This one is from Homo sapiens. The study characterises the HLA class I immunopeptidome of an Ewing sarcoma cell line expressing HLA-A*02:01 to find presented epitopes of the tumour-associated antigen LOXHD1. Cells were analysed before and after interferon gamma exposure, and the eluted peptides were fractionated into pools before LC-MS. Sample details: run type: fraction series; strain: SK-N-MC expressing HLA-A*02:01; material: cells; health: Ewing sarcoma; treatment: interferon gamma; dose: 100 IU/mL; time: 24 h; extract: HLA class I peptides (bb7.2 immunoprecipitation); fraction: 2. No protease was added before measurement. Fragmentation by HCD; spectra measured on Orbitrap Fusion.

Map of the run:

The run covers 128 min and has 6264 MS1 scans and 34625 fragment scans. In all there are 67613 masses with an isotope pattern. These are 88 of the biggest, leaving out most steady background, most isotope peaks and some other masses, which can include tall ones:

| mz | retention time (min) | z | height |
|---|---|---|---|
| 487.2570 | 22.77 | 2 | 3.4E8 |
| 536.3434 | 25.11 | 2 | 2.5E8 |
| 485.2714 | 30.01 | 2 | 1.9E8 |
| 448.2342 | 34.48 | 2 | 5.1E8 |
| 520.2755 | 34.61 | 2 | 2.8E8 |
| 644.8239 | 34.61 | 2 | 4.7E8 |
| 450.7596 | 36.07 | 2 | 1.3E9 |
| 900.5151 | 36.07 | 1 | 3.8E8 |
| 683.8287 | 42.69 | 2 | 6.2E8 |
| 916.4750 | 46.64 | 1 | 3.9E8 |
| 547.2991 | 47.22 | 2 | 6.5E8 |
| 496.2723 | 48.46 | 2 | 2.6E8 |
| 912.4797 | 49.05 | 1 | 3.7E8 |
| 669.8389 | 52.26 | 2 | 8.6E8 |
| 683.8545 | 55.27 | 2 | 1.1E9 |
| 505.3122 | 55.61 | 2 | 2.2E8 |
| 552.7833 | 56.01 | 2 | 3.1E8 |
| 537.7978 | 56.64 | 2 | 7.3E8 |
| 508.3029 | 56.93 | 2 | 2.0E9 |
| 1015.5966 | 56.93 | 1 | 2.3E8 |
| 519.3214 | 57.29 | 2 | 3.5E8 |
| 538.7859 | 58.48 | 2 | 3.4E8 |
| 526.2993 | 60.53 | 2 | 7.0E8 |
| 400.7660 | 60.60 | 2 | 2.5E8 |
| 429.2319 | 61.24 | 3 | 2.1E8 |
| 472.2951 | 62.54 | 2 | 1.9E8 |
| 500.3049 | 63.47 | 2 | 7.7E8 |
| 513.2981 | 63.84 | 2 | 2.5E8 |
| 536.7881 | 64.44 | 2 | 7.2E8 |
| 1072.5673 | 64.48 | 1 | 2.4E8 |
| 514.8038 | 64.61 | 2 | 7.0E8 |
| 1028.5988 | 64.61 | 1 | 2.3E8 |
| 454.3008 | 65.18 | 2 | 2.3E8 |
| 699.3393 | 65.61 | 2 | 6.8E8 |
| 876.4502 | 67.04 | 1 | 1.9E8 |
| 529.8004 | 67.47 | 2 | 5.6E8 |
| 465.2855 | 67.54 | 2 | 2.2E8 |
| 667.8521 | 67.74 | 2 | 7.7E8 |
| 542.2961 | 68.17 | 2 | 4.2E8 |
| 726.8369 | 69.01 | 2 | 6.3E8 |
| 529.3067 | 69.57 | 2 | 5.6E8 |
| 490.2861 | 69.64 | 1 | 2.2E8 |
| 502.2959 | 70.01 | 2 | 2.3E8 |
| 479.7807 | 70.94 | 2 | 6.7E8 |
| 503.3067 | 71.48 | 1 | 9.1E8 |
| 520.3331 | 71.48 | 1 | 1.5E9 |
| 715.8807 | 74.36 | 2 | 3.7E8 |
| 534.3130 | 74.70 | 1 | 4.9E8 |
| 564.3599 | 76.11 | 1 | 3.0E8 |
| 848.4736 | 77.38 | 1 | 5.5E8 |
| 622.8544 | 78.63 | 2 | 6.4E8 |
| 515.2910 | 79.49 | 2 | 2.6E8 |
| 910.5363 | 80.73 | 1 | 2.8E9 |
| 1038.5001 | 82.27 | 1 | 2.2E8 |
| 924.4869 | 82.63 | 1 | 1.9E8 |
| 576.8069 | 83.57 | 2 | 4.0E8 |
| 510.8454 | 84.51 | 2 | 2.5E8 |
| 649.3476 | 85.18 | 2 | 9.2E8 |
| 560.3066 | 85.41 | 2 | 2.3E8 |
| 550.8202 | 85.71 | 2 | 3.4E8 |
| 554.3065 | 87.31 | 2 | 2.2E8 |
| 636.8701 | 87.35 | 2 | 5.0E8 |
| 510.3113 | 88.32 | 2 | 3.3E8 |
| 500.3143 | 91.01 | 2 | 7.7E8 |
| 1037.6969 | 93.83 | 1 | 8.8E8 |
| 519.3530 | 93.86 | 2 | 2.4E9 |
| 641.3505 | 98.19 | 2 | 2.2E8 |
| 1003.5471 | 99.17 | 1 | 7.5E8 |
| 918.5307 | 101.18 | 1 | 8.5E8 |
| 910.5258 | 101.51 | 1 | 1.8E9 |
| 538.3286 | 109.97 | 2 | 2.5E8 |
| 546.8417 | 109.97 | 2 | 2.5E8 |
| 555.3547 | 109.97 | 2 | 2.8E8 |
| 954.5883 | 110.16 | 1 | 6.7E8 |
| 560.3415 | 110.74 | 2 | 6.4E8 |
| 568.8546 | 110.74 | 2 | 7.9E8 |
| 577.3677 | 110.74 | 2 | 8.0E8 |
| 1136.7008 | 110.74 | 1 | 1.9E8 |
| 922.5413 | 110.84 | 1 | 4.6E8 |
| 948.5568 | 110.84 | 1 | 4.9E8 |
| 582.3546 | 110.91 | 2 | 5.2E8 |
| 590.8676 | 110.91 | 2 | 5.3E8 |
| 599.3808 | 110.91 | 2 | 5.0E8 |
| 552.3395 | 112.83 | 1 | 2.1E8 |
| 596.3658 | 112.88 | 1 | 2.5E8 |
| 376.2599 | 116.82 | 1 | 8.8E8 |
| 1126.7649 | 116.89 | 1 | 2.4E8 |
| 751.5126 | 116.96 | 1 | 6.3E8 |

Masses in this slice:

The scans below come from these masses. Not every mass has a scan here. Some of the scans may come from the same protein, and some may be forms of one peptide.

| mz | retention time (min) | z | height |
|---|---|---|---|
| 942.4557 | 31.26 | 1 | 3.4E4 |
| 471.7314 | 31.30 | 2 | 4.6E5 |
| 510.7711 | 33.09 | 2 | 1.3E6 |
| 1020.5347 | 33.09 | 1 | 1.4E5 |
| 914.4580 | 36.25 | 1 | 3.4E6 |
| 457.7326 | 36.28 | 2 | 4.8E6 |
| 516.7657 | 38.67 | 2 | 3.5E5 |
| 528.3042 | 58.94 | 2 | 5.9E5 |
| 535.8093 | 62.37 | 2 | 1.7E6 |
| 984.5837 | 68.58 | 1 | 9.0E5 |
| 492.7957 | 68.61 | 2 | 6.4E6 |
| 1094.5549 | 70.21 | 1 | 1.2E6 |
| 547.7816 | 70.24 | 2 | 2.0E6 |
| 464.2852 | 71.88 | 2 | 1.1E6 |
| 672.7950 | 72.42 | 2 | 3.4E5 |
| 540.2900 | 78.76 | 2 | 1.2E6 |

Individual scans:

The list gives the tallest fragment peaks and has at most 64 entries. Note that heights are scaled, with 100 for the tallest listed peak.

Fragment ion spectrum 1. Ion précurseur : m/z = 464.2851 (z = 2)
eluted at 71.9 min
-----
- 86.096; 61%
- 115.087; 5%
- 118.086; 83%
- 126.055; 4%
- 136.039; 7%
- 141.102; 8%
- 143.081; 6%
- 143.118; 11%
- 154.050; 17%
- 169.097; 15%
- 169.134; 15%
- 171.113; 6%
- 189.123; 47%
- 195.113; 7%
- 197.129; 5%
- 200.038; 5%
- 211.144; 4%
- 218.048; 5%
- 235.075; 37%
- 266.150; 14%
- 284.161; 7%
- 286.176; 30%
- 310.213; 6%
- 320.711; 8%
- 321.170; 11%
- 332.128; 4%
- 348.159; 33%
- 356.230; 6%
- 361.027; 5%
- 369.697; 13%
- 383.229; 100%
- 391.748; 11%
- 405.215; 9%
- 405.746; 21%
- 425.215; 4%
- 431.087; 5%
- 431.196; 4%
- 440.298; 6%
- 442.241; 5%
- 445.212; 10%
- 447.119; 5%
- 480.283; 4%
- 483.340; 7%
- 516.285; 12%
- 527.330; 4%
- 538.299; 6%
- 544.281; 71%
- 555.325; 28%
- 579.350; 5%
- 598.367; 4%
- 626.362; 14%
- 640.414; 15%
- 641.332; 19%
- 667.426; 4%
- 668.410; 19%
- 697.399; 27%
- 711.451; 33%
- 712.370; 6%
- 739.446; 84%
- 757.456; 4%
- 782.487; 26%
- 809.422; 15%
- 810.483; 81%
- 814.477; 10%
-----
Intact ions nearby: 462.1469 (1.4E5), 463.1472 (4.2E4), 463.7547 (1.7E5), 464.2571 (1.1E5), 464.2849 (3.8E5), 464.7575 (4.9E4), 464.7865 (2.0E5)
Assigned peaks:
118.086 → y1 +V
189.123 → y2 +A
757.456 → y7
814.477 → y8 +G
171.113 → b2 +LG
440.298 → b4 +IR
555.325 → b5 +D
668.410 → b6 +L
739.446 → b7 +A
810.483 → b8 +A
405.746 → b8²⁺
626.362 → y6-H2O
538.299 → b5-NH3
143.118 → a2
527.330 → a5
640.414 → a6
711.451 → a7
782.487 → a8
115.087 → AA-CO internal
143.081 → AA internal
442.241 → GIRD internal
86.096 → immonium L/I
Peptide: LGIRDLAAV
Probability correct: 0.99
Protein: Fatty acid synthase (FASN, P49327)
Probably mixed in: SM[+15.9949]LPVPPAV (2+, m/z 463.75): b2 235.075, y3 286.176, b3 348.159, y4 383.229, b4 445.212, b5 544.281, y6 579.350, b6 641.332, b8 809.422

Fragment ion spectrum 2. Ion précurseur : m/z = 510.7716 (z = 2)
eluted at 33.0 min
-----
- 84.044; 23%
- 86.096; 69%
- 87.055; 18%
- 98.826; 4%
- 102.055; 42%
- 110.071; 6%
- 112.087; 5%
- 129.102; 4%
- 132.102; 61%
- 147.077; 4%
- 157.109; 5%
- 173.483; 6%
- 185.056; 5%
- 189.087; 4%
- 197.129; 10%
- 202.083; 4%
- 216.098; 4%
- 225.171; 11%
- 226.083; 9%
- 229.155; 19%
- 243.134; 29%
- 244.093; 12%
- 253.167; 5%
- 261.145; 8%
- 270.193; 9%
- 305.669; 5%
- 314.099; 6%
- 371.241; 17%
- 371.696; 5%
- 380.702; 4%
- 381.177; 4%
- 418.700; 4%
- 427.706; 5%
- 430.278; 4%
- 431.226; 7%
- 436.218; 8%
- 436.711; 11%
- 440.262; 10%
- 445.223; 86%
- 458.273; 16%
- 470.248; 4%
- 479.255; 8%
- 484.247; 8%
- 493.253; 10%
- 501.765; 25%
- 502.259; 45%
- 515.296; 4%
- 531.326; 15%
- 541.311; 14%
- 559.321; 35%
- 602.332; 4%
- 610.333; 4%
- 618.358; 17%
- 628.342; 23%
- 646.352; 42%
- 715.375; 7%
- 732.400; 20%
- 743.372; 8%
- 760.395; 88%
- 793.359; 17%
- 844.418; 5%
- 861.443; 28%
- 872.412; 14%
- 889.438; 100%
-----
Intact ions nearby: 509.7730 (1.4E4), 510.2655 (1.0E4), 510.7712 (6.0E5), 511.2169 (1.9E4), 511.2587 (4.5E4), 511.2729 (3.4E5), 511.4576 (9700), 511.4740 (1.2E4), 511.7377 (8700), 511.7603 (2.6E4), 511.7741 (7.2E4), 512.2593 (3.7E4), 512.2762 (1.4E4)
Assigned peaks:
132.102 → y1 +L
261.145 → y2 +E
270.193 → b2 +RL
371.241 → b3 +T
458.273 → b4 +S
559.321 → b5 +T
646.352 → b6 +S
760.395 → b7 +N
380.702 → b7²⁺
889.438 → b8 +E
445.223 → b8²⁺
243.134 → y2-H2O
253.167 → b2-NH3
440.262 → b4-H2O
541.311 → b5-H2O
628.342 → b6-H2O
743.372 → b7-NH3
371.696 → b7-H2O²⁺
872.412 → b8-NH3
436.218 → b8-H2O²⁺
436.711 → b8-NH3²⁺
430.278 → a4
531.326 → a5
618.358 → a6
732.400 → a7
861.443 → a8
501.765 → precursor-H2O²⁺
502.259 → precursor-NH3²⁺
189.087 → TS internal
202.083 → SN internal
216.098 → NE-CO internal
226.083 → NE-H2O internal
244.093 → NE internal
84.044 → immonium E-H2O
86.096 → immonium L/I
87.055 → immonium N
102.055 → immonium E
112.087 → immonium R-NH3
Peptide: RLTSTSNEL
Probability correct: 0.99
Protein: UV radiation resistance-associated gene protein (UVRAG, Q9P2Y5)

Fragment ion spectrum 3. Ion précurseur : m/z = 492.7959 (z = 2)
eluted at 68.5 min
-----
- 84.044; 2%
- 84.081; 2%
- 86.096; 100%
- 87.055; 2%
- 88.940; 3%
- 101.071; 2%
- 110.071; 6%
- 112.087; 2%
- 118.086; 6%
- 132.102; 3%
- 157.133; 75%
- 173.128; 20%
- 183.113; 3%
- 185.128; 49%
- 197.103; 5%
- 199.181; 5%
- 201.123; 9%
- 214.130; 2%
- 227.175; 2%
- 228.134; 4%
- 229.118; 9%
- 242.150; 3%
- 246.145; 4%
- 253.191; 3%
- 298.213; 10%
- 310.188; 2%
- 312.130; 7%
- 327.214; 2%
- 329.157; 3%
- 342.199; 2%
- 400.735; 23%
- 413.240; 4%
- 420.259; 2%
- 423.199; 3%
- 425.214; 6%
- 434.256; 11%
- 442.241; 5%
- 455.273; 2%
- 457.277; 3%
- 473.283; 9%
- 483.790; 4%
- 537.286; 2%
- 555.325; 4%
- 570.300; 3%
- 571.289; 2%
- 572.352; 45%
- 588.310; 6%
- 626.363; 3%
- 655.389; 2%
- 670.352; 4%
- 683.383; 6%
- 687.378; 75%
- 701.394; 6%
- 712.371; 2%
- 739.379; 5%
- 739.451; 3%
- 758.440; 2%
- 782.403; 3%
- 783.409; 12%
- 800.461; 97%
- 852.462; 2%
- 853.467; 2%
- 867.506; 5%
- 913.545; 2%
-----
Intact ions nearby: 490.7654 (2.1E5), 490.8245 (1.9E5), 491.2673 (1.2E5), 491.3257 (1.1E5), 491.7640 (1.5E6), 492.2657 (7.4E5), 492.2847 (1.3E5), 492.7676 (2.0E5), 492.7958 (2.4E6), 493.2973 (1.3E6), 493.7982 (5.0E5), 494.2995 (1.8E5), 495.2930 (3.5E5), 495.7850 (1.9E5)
Assigned peaks:
118.086 → y1 +V
246.145 → y2 +Q
572.352 → y5 +GRL
687.378 → y6 +D
800.461 → y7 +L
400.735 → y7²⁺
913.545 → y8 +L
457.277 → y8²⁺
185.128 → b2 +AL
298.213 → b3 +L
413.240 → b4 +D
626.363 → b6 +GR
739.451 → b7 +L
867.506 → b8 +Q
434.256 → b8²⁺
228.134 → y2-H2O
229.118 → y2-NH3
342.199 → y3-NH3
555.325 → y5-NH3
670.352 → y6-NH3
157.133 → a2
483.790 → precursor-H2O²⁺
199.181 → LL-CO internal
214.130 → GR internal
227.175 → LL internal
242.150 → LQ internal
327.214 → GRL internal
329.157 → DGR internal
442.241 → LDGR internal
455.273 → GRLQ internal
84.044 → immonium Q-NH3
86.096 → immonium L/I
101.071 → immonium Q
112.087 → immonium R-NH3
Peptide: ALLDGRLQV
Probability correct: 0.99
Protein: Fatty acid synthase (FASN, P49327)

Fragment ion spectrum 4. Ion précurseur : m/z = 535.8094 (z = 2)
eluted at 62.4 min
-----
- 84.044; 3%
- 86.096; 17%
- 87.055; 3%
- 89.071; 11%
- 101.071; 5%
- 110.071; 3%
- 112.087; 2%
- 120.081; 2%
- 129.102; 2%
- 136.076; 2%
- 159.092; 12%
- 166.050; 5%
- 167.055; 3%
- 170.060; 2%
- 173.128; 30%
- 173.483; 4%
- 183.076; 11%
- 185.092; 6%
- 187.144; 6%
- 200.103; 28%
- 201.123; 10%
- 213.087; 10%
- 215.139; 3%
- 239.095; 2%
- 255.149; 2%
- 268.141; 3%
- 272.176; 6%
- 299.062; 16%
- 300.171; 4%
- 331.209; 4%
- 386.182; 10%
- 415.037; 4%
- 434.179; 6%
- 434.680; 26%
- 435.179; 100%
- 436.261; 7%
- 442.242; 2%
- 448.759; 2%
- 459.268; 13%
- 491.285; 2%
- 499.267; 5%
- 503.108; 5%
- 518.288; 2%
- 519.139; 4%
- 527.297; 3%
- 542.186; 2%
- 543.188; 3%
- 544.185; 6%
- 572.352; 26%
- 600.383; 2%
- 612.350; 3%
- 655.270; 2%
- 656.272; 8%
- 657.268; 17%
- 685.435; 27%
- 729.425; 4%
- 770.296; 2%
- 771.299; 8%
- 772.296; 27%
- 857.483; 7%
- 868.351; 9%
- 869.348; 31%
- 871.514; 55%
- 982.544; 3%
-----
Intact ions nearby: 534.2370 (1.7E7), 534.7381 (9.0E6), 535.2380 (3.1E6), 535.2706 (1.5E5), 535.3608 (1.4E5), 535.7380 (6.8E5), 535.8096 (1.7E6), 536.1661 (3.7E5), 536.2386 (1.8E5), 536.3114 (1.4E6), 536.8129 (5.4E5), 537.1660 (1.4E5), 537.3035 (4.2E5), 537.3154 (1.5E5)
Assigned peaks:
331.209 → y3 +RGV
459.268 → y4 +Q
572.352 → y5 +I
685.435 → y6 +L
871.514 → y7 +W
436.261 → y7²⁺
200.103 → b2 +AQ
386.182 → b3 +W
499.267 → b4 +L
612.350 → b5 +I
448.759 → b7²⁺ +QR
442.242 → y4-NH3
982.544 → y8-NH3
183.076 → b2-NH3
527.297 → precursor-NH3²⁺
84.044 → immonium Q-NH3
86.096 → immonium L/I
101.071 → immonium Q
112.087 → immonium R-NH3
159.092 → immonium W
Peptide: AQWLIQRGV
Probability correct: 0.99
Protein: Fatty acid synthase (FASN, P49327)

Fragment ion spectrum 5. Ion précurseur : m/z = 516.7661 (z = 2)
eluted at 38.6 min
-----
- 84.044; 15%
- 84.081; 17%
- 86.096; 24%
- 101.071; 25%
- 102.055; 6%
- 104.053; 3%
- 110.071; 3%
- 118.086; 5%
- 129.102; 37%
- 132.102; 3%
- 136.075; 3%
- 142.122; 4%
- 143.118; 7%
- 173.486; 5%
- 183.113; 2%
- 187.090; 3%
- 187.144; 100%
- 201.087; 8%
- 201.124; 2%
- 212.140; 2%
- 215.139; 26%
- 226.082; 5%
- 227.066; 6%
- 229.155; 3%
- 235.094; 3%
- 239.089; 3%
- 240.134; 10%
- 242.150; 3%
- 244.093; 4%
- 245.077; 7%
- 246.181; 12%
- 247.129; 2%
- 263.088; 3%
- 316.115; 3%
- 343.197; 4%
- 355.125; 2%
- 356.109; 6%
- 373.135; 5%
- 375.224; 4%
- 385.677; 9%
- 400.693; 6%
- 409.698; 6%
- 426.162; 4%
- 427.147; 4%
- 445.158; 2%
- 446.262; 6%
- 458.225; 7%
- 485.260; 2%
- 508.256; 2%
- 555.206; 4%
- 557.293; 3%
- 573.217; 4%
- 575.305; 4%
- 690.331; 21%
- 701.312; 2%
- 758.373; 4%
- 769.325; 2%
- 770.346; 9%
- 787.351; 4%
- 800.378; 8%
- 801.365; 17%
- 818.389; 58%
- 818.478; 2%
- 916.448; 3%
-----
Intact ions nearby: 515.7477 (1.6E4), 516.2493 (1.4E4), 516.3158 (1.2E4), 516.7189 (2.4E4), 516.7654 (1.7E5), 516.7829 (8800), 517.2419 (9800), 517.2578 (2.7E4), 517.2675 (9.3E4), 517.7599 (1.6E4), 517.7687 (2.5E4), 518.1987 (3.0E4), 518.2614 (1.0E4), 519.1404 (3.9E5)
Assigned peaks:
118.086 → y1 +V
246.181 → y2 +K
375.224 → y3 +E
446.262 → y4 +A
575.305 → y5 +E
690.331 → y6 +D
818.389 → y7 +Q
409.698 → y7²⁺
215.139 → b2 +TL
343.197 → b3 +Q
458.225 → b4 +D
787.351 → b7 +EAE
229.155 → y2-NH3
557.293 → y5-H2O
800.378 → y7-H2O
801.365 → y7-NH3
400.693 → y7-H2O²⁺
187.144 → a2
508.256 → precursor-NH3²⁺
201.087 → EA internal
227.066 → DE-H2O internal
242.150 → LQ internal
244.093 → QD internal
245.077 → DE internal
316.115 → DEA internal
355.125 → QDE-H2O internal
373.135 → QDE internal
445.158 → DEAE internal
84.044 → immonium E-H2O
84.081 → immonium K-NH3
86.096 → immonium L/I
101.071 → immonium Q
102.055 → immonium E
Peptide: TLQDEAEKV
Probability correct: 0.99
Protein: N-alpha-acetyltransferase 35, NatC auxiliary subunit (NAA35, Q5VZE5)

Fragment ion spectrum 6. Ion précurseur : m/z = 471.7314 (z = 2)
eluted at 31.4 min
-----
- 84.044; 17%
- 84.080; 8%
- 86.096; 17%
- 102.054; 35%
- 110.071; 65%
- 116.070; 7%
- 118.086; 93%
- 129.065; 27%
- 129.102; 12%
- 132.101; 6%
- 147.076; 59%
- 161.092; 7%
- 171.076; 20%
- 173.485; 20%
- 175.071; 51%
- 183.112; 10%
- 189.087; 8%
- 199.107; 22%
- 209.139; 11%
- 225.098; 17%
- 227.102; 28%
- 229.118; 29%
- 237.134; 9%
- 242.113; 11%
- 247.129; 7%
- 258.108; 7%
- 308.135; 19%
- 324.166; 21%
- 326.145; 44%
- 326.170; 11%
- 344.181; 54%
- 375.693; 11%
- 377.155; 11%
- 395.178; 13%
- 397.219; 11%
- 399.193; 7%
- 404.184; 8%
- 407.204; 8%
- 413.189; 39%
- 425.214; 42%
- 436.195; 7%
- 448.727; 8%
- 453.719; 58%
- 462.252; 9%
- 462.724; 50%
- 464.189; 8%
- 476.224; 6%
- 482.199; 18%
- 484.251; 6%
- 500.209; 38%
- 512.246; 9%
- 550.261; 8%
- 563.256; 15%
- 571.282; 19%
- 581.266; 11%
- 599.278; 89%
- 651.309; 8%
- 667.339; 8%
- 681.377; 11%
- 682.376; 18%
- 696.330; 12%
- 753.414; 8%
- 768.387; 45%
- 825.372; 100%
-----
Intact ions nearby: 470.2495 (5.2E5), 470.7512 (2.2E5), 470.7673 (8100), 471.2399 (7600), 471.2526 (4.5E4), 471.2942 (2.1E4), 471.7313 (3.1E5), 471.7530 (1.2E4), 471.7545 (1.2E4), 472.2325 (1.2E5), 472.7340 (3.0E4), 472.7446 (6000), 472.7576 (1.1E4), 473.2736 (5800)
Assigned peaks:
118.086 → y1 +V
247.129 → y2 +E
344.181 → y3 +P
667.339 → y6 +SHV
768.387 → y7 +T
175.071 → b2 +SS
500.209 → b5 +TSH
599.278 → b6 +V
696.330 → b7 +P
825.372 → b8 +E
413.189 → b8²⁺
229.118 → y2-H2O
326.170 → y3-H2O
375.693 → y7-H2O²⁺
258.108 → b3-H2O
482.199 → b5-H2O
581.266 → b6-H2O
404.184 → b8-H2O²⁺
147.076 → a2
571.282 → a6
462.724 → precursor-H2O²⁺
161.092 → ST-CO internal
171.076 → ST-H2O internal
189.087 → ST internal
199.107 → PE-CO internal
209.139 → HV-CO internal
225.098 → SH internal
227.102 → PE internal
237.134 → HV internal
308.135 → TSH-H2O internal
324.166 → SHV internal
326.145 → TSH internal
425.214 → TSHV internal
84.044 → immonium E-H2O
102.054 → immonium E
110.071 → immonium H
Peptide: SSTSHVPEV
Probability correct: 0.99
Protein: Fatty acid synthase (FASN, P49327)

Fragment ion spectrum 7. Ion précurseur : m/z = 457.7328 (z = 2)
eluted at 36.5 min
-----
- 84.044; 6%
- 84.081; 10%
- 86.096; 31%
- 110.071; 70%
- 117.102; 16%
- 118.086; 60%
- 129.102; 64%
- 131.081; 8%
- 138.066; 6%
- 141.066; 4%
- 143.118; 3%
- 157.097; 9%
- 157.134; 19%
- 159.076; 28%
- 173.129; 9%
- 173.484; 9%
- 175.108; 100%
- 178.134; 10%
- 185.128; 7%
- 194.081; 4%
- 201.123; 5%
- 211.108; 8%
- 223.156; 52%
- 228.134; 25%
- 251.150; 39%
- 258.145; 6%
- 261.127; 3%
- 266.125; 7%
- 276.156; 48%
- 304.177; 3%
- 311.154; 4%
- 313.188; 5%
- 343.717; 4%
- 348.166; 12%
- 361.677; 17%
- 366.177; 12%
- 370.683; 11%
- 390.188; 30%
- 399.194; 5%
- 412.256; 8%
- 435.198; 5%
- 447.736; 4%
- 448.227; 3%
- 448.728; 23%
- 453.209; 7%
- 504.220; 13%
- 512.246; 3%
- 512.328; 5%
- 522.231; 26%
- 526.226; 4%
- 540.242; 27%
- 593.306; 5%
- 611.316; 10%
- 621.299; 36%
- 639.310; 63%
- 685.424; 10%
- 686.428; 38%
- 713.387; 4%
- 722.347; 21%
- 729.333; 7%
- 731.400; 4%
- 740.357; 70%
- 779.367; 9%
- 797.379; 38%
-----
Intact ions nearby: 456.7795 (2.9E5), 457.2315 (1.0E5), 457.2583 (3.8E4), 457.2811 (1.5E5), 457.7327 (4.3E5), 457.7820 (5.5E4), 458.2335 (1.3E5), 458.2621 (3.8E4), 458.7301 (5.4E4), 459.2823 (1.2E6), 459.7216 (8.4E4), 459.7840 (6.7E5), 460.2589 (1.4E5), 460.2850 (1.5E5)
Assigned peaks:
118.086 → y1 +V
175.108 → y2 +G
276.156 → y3 +T
251.150 → b2 +HI
366.177 → b3 +D
453.209 → b4 +S
540.242 → b5 +S
639.310 → b6 +V
740.357 → b7 +T
370.683 → b7²⁺
797.379 → b8 +G
399.194 → b8²⁺
157.097 → y2-H2O
258.145 → y3-H2O
348.166 → b3-H2O
435.198 → b4-H2O
522.231 → b5-H2O
621.299 → b6-H2O
311.154 → b6-H2O²⁺
722.347 → b7-H2O
361.677 → b7-H2O²⁺
779.367 → b8-H2O
390.188 → b8-H2O²⁺
223.156 → a2
512.246 → a5
611.316 → a6
448.728 → precursor-H2O²⁺
131.081 → TG-CO internal
141.066 → TG-H2O internal
159.076 → TG internal
173.129 → VT-CO internal
201.123 → VT internal
86.096 → immonium L/I
110.071 → immonium H
Peptide: HIDSSVTGV
Probability correct: 0.99
Protein: NEDD4-binding protein 1 (N4BP1, O75113)

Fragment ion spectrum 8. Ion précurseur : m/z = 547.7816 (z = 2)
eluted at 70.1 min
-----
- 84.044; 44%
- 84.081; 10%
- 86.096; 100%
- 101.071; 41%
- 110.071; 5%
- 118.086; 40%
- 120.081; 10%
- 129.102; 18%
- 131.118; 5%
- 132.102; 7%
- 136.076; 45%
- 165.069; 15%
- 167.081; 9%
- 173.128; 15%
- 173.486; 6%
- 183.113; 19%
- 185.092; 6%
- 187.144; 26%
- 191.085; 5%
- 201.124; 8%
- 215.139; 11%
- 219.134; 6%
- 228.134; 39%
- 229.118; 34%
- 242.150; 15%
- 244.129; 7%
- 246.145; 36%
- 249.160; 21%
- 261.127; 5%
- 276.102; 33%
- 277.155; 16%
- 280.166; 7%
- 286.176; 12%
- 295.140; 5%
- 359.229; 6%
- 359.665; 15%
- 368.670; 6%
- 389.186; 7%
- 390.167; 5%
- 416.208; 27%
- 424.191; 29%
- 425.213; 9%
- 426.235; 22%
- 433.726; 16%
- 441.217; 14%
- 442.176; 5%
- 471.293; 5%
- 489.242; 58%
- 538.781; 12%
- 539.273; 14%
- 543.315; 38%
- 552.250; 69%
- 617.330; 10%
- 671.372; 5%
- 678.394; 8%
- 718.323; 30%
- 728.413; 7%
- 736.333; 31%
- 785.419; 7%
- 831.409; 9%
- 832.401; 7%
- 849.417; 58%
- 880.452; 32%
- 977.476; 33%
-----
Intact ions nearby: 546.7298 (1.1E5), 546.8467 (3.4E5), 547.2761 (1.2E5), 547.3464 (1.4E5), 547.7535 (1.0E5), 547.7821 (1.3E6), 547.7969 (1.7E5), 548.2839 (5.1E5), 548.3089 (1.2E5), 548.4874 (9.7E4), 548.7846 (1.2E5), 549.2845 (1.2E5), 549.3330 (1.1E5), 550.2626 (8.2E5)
Assigned peaks:
118.086 → y1 +V
246.145 → y2 +Q
359.229 → y3 +L
543.315 → y5 +PS
671.372 → y6 +Q
277.155 → b2 +YL
424.191 → b3 +M[+15.9949]
552.250 → b4 +Q
736.333 → b6 +PS
849.417 → b7 +L
977.476 → b8 +Q
228.134 → y2-H2O
229.118 → y2-NH3
718.323 → b6-H2O
785.419 → b7-CH4SO
831.409 → b7-H2O
249.160 → a2
538.781 → precursor-H2O²⁺
539.273 → precursor-NH3²⁺
167.081 → PS-H2O internal
173.128 → SL-CO internal
183.113 → SL-H2O internal
185.092 → PS internal
201.124 → SL internal
242.150 → LQ internal
261.127 → LM[+15.9949] internal
276.102 → M[+15.9949]Q internal
389.186 → LM[+15.9949]Q internal
426.235 → QPSL internal
84.044 → immonium Q-NH3
86.096 → immonium L/I
101.071 → immonium Q
136.076 → immonium Y
Peptide: YLM[+15.9949]QPSLQV
Probability correct: 0.99
Protein: Glutathione S-transferase LANCL1 (LANCL1, O43813)

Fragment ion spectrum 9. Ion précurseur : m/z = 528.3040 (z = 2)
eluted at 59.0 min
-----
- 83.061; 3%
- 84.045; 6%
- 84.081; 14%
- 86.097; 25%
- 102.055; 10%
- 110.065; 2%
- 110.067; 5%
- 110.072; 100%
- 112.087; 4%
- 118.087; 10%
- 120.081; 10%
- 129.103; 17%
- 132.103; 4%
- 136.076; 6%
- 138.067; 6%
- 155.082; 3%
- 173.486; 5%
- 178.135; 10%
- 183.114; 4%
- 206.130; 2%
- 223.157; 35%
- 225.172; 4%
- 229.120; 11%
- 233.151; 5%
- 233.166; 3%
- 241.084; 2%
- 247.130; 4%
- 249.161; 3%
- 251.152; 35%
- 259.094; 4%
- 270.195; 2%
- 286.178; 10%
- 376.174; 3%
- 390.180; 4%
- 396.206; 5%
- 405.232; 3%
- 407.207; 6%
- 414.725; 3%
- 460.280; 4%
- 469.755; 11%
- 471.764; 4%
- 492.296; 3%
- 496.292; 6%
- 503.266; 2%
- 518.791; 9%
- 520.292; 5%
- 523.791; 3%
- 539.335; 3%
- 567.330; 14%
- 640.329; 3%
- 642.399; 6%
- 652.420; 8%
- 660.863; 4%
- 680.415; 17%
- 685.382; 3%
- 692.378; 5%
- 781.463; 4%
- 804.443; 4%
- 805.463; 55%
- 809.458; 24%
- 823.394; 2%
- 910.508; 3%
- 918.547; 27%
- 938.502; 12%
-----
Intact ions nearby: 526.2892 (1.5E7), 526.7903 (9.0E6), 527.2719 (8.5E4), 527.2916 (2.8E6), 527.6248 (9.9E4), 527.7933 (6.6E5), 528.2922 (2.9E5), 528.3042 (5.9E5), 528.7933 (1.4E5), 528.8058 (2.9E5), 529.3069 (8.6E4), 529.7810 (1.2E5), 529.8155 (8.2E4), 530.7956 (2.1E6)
Assigned peaks:
132.103 → y1 +L
286.178 → y3 +PG
642.399 → y6 +SRI
805.463 → y7 +Y
918.547 → y8 +L
251.152 → b2 +HL
396.206 → b3-H2O
640.329 → b5-NH3
223.157 → a2
155.082 → PG internal
270.195 → RI internal
407.207 → YSR internal
520.292 → LYSR internal
86.097 → immonium L/I
110.072 → immonium H
112.087 → immonium R-NH3
136.076 → immonium Y
Peptide: HLYSRIPGL
Probability correct: 0.99
Protein: Fatty acid synthase (FASN, P49327)

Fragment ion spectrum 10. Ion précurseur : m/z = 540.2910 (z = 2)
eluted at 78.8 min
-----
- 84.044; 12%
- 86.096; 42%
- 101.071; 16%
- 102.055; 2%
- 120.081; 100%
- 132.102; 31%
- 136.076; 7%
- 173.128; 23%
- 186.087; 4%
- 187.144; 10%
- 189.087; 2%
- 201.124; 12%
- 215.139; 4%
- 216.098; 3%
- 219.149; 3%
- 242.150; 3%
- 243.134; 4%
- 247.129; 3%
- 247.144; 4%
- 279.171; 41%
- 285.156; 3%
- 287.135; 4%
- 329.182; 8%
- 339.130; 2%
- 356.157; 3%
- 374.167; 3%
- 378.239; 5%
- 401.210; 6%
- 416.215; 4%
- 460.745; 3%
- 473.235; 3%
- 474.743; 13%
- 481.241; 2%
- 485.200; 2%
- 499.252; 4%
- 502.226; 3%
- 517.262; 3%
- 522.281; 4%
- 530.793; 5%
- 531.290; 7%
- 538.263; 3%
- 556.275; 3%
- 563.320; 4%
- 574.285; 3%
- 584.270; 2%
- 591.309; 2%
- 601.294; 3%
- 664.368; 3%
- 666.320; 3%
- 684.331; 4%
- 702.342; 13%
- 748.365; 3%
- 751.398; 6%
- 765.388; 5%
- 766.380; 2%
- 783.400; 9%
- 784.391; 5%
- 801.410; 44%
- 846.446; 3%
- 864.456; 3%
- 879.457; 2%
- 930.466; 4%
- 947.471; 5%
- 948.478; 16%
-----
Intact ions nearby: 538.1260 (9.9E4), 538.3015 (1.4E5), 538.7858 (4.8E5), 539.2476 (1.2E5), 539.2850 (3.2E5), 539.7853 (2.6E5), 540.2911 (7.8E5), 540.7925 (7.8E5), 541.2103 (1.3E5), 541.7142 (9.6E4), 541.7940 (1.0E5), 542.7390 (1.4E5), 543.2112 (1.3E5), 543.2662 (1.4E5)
Assigned peaks:
132.102 → y1 +L
279.171 → y2 +F
378.239 → y3 +V
563.320 → y5 +GQ
664.368 → y6 +T
751.398 → y7 +S
879.457 → y8 +Q
201.124 → b2 +SL
329.182 → b3 +Q
416.215 → b4 +S
517.262 → b5 +T
574.285 → b6 +G
702.342 → b7 +Q
801.410 → b8 +V
948.478 → b9 +F
499.252 → b5-H2O
556.275 → b6-H2O
684.331 → b7-H2O
783.400 → b8-H2O
784.391 → b8-NH3
930.466 → b9-H2O
173.128 → a2
531.290 → precursor-H2O²⁺
186.087 → GQ internal
189.087 → ST internal
216.098 → QS internal
219.149 → VF-CO internal
242.150 → LQ internal
247.144 → VF internal
285.156 → GQV internal
287.135 → TGQ internal
374.167 → QSTG internal
84.044 → immonium Q-NH3
86.096 → immonium L/I
101.071 → immonium Q
120.081 → immonium F
Peptide: SLQSTGQVFL
Probability correct: 0.99
Protein: Transmembrane protein 101 (TMEM101, Q96IK0)

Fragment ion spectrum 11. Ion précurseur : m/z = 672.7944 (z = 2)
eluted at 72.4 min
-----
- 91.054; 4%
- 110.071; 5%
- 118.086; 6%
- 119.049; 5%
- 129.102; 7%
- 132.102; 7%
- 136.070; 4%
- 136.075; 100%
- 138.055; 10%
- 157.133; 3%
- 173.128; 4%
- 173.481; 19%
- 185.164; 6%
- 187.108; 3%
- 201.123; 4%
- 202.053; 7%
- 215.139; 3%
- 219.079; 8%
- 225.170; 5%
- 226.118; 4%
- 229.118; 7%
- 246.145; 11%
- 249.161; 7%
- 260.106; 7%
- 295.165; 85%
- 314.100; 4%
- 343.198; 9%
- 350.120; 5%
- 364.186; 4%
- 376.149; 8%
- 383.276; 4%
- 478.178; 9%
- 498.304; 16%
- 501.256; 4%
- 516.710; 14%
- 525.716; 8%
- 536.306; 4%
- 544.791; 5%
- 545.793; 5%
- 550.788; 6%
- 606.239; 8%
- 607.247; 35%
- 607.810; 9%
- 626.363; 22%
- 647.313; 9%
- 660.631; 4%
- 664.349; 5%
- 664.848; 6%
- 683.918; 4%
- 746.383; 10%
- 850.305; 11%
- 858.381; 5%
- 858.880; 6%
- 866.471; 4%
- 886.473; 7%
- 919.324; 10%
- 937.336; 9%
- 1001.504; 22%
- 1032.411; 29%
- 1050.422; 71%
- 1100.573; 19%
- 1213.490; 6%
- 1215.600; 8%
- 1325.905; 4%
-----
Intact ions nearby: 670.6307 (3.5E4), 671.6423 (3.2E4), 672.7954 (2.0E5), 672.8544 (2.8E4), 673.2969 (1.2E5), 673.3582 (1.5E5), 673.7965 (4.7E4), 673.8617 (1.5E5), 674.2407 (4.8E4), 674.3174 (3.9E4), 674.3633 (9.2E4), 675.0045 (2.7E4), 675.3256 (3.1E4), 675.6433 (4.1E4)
Assigned peaks:
132.102 → y1 +L
295.165 → y2 +Y
219.079 → b2 +AM[+15.9949]
350.120 → b3 +M
478.178 → b4 +Q
606.239 → b5 +Q
850.305 → b7 +DE
937.336 → b8 +S
1050.422 → b9 +I
1213.490 → b10 +Y
919.324 → b8-H2O
1032.411 → b9-H2O
173.128 → SI-CO internal
201.123 → SI internal
260.106 → MQ internal
364.186 → SIY internal
136.075 → immonium Y
Peptide: AM[+15.9949]MQQDESIYL
Probability correct: 0.95
Protein: Aryl hydrocarbon receptor (AHR, P35869)

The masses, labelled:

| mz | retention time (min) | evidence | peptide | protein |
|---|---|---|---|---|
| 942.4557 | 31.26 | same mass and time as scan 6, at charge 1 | SSTSHVPEV | FASN |
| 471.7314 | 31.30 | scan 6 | SSTSHVPEV | FASN |
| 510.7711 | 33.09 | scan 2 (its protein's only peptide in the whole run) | RLTSTSNEL | UVRAG (rests on one peptide) |
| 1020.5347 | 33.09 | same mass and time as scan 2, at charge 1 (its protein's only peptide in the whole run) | RLTSTSNEL | UVRAG (rests on one peptide) |
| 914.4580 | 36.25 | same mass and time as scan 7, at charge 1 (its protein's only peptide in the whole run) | HIDSSVTGV | N4BP1 (rests on one peptide) |
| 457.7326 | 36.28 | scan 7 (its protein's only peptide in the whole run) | HIDSSVTGV | N4BP1 (rests on one peptide) |
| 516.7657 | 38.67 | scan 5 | TLQDEAEKV | NAA35 |
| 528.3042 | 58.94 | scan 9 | HLYSRIPGL | FASN |
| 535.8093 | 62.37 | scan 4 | AQWLIQRGV | FASN |
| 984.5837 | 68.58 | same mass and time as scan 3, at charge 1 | ALLDGRLQV | FASN |
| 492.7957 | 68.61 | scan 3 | ALLDGRLQV | FASN |
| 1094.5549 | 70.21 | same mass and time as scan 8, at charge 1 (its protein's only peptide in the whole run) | YLM[+15.9949]QPSLQV | LANCL1 (rests on one peptide) |
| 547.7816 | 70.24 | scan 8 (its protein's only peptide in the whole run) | YLM[+15.9949]QPSLQV | LANCL1 (rests on one peptide) |
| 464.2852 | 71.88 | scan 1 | LGIRDLAAV | FASN |
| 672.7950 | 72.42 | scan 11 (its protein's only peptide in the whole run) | AM[+15.9949]MQQDESIYL | AHR (rests on one peptide) |
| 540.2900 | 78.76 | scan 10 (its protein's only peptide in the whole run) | SLQSTGQVFL | TMEM101 (rests on one peptide) |

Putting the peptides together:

- Scans 1, 3, 4, 6 and 9: 5 peptides of Fatty acid synthase (FASN, P49327). These scans cover residues 368-376, 1251-1259, 1478-1486, 1901-1909 and 2135-2143 of its 2511 residues.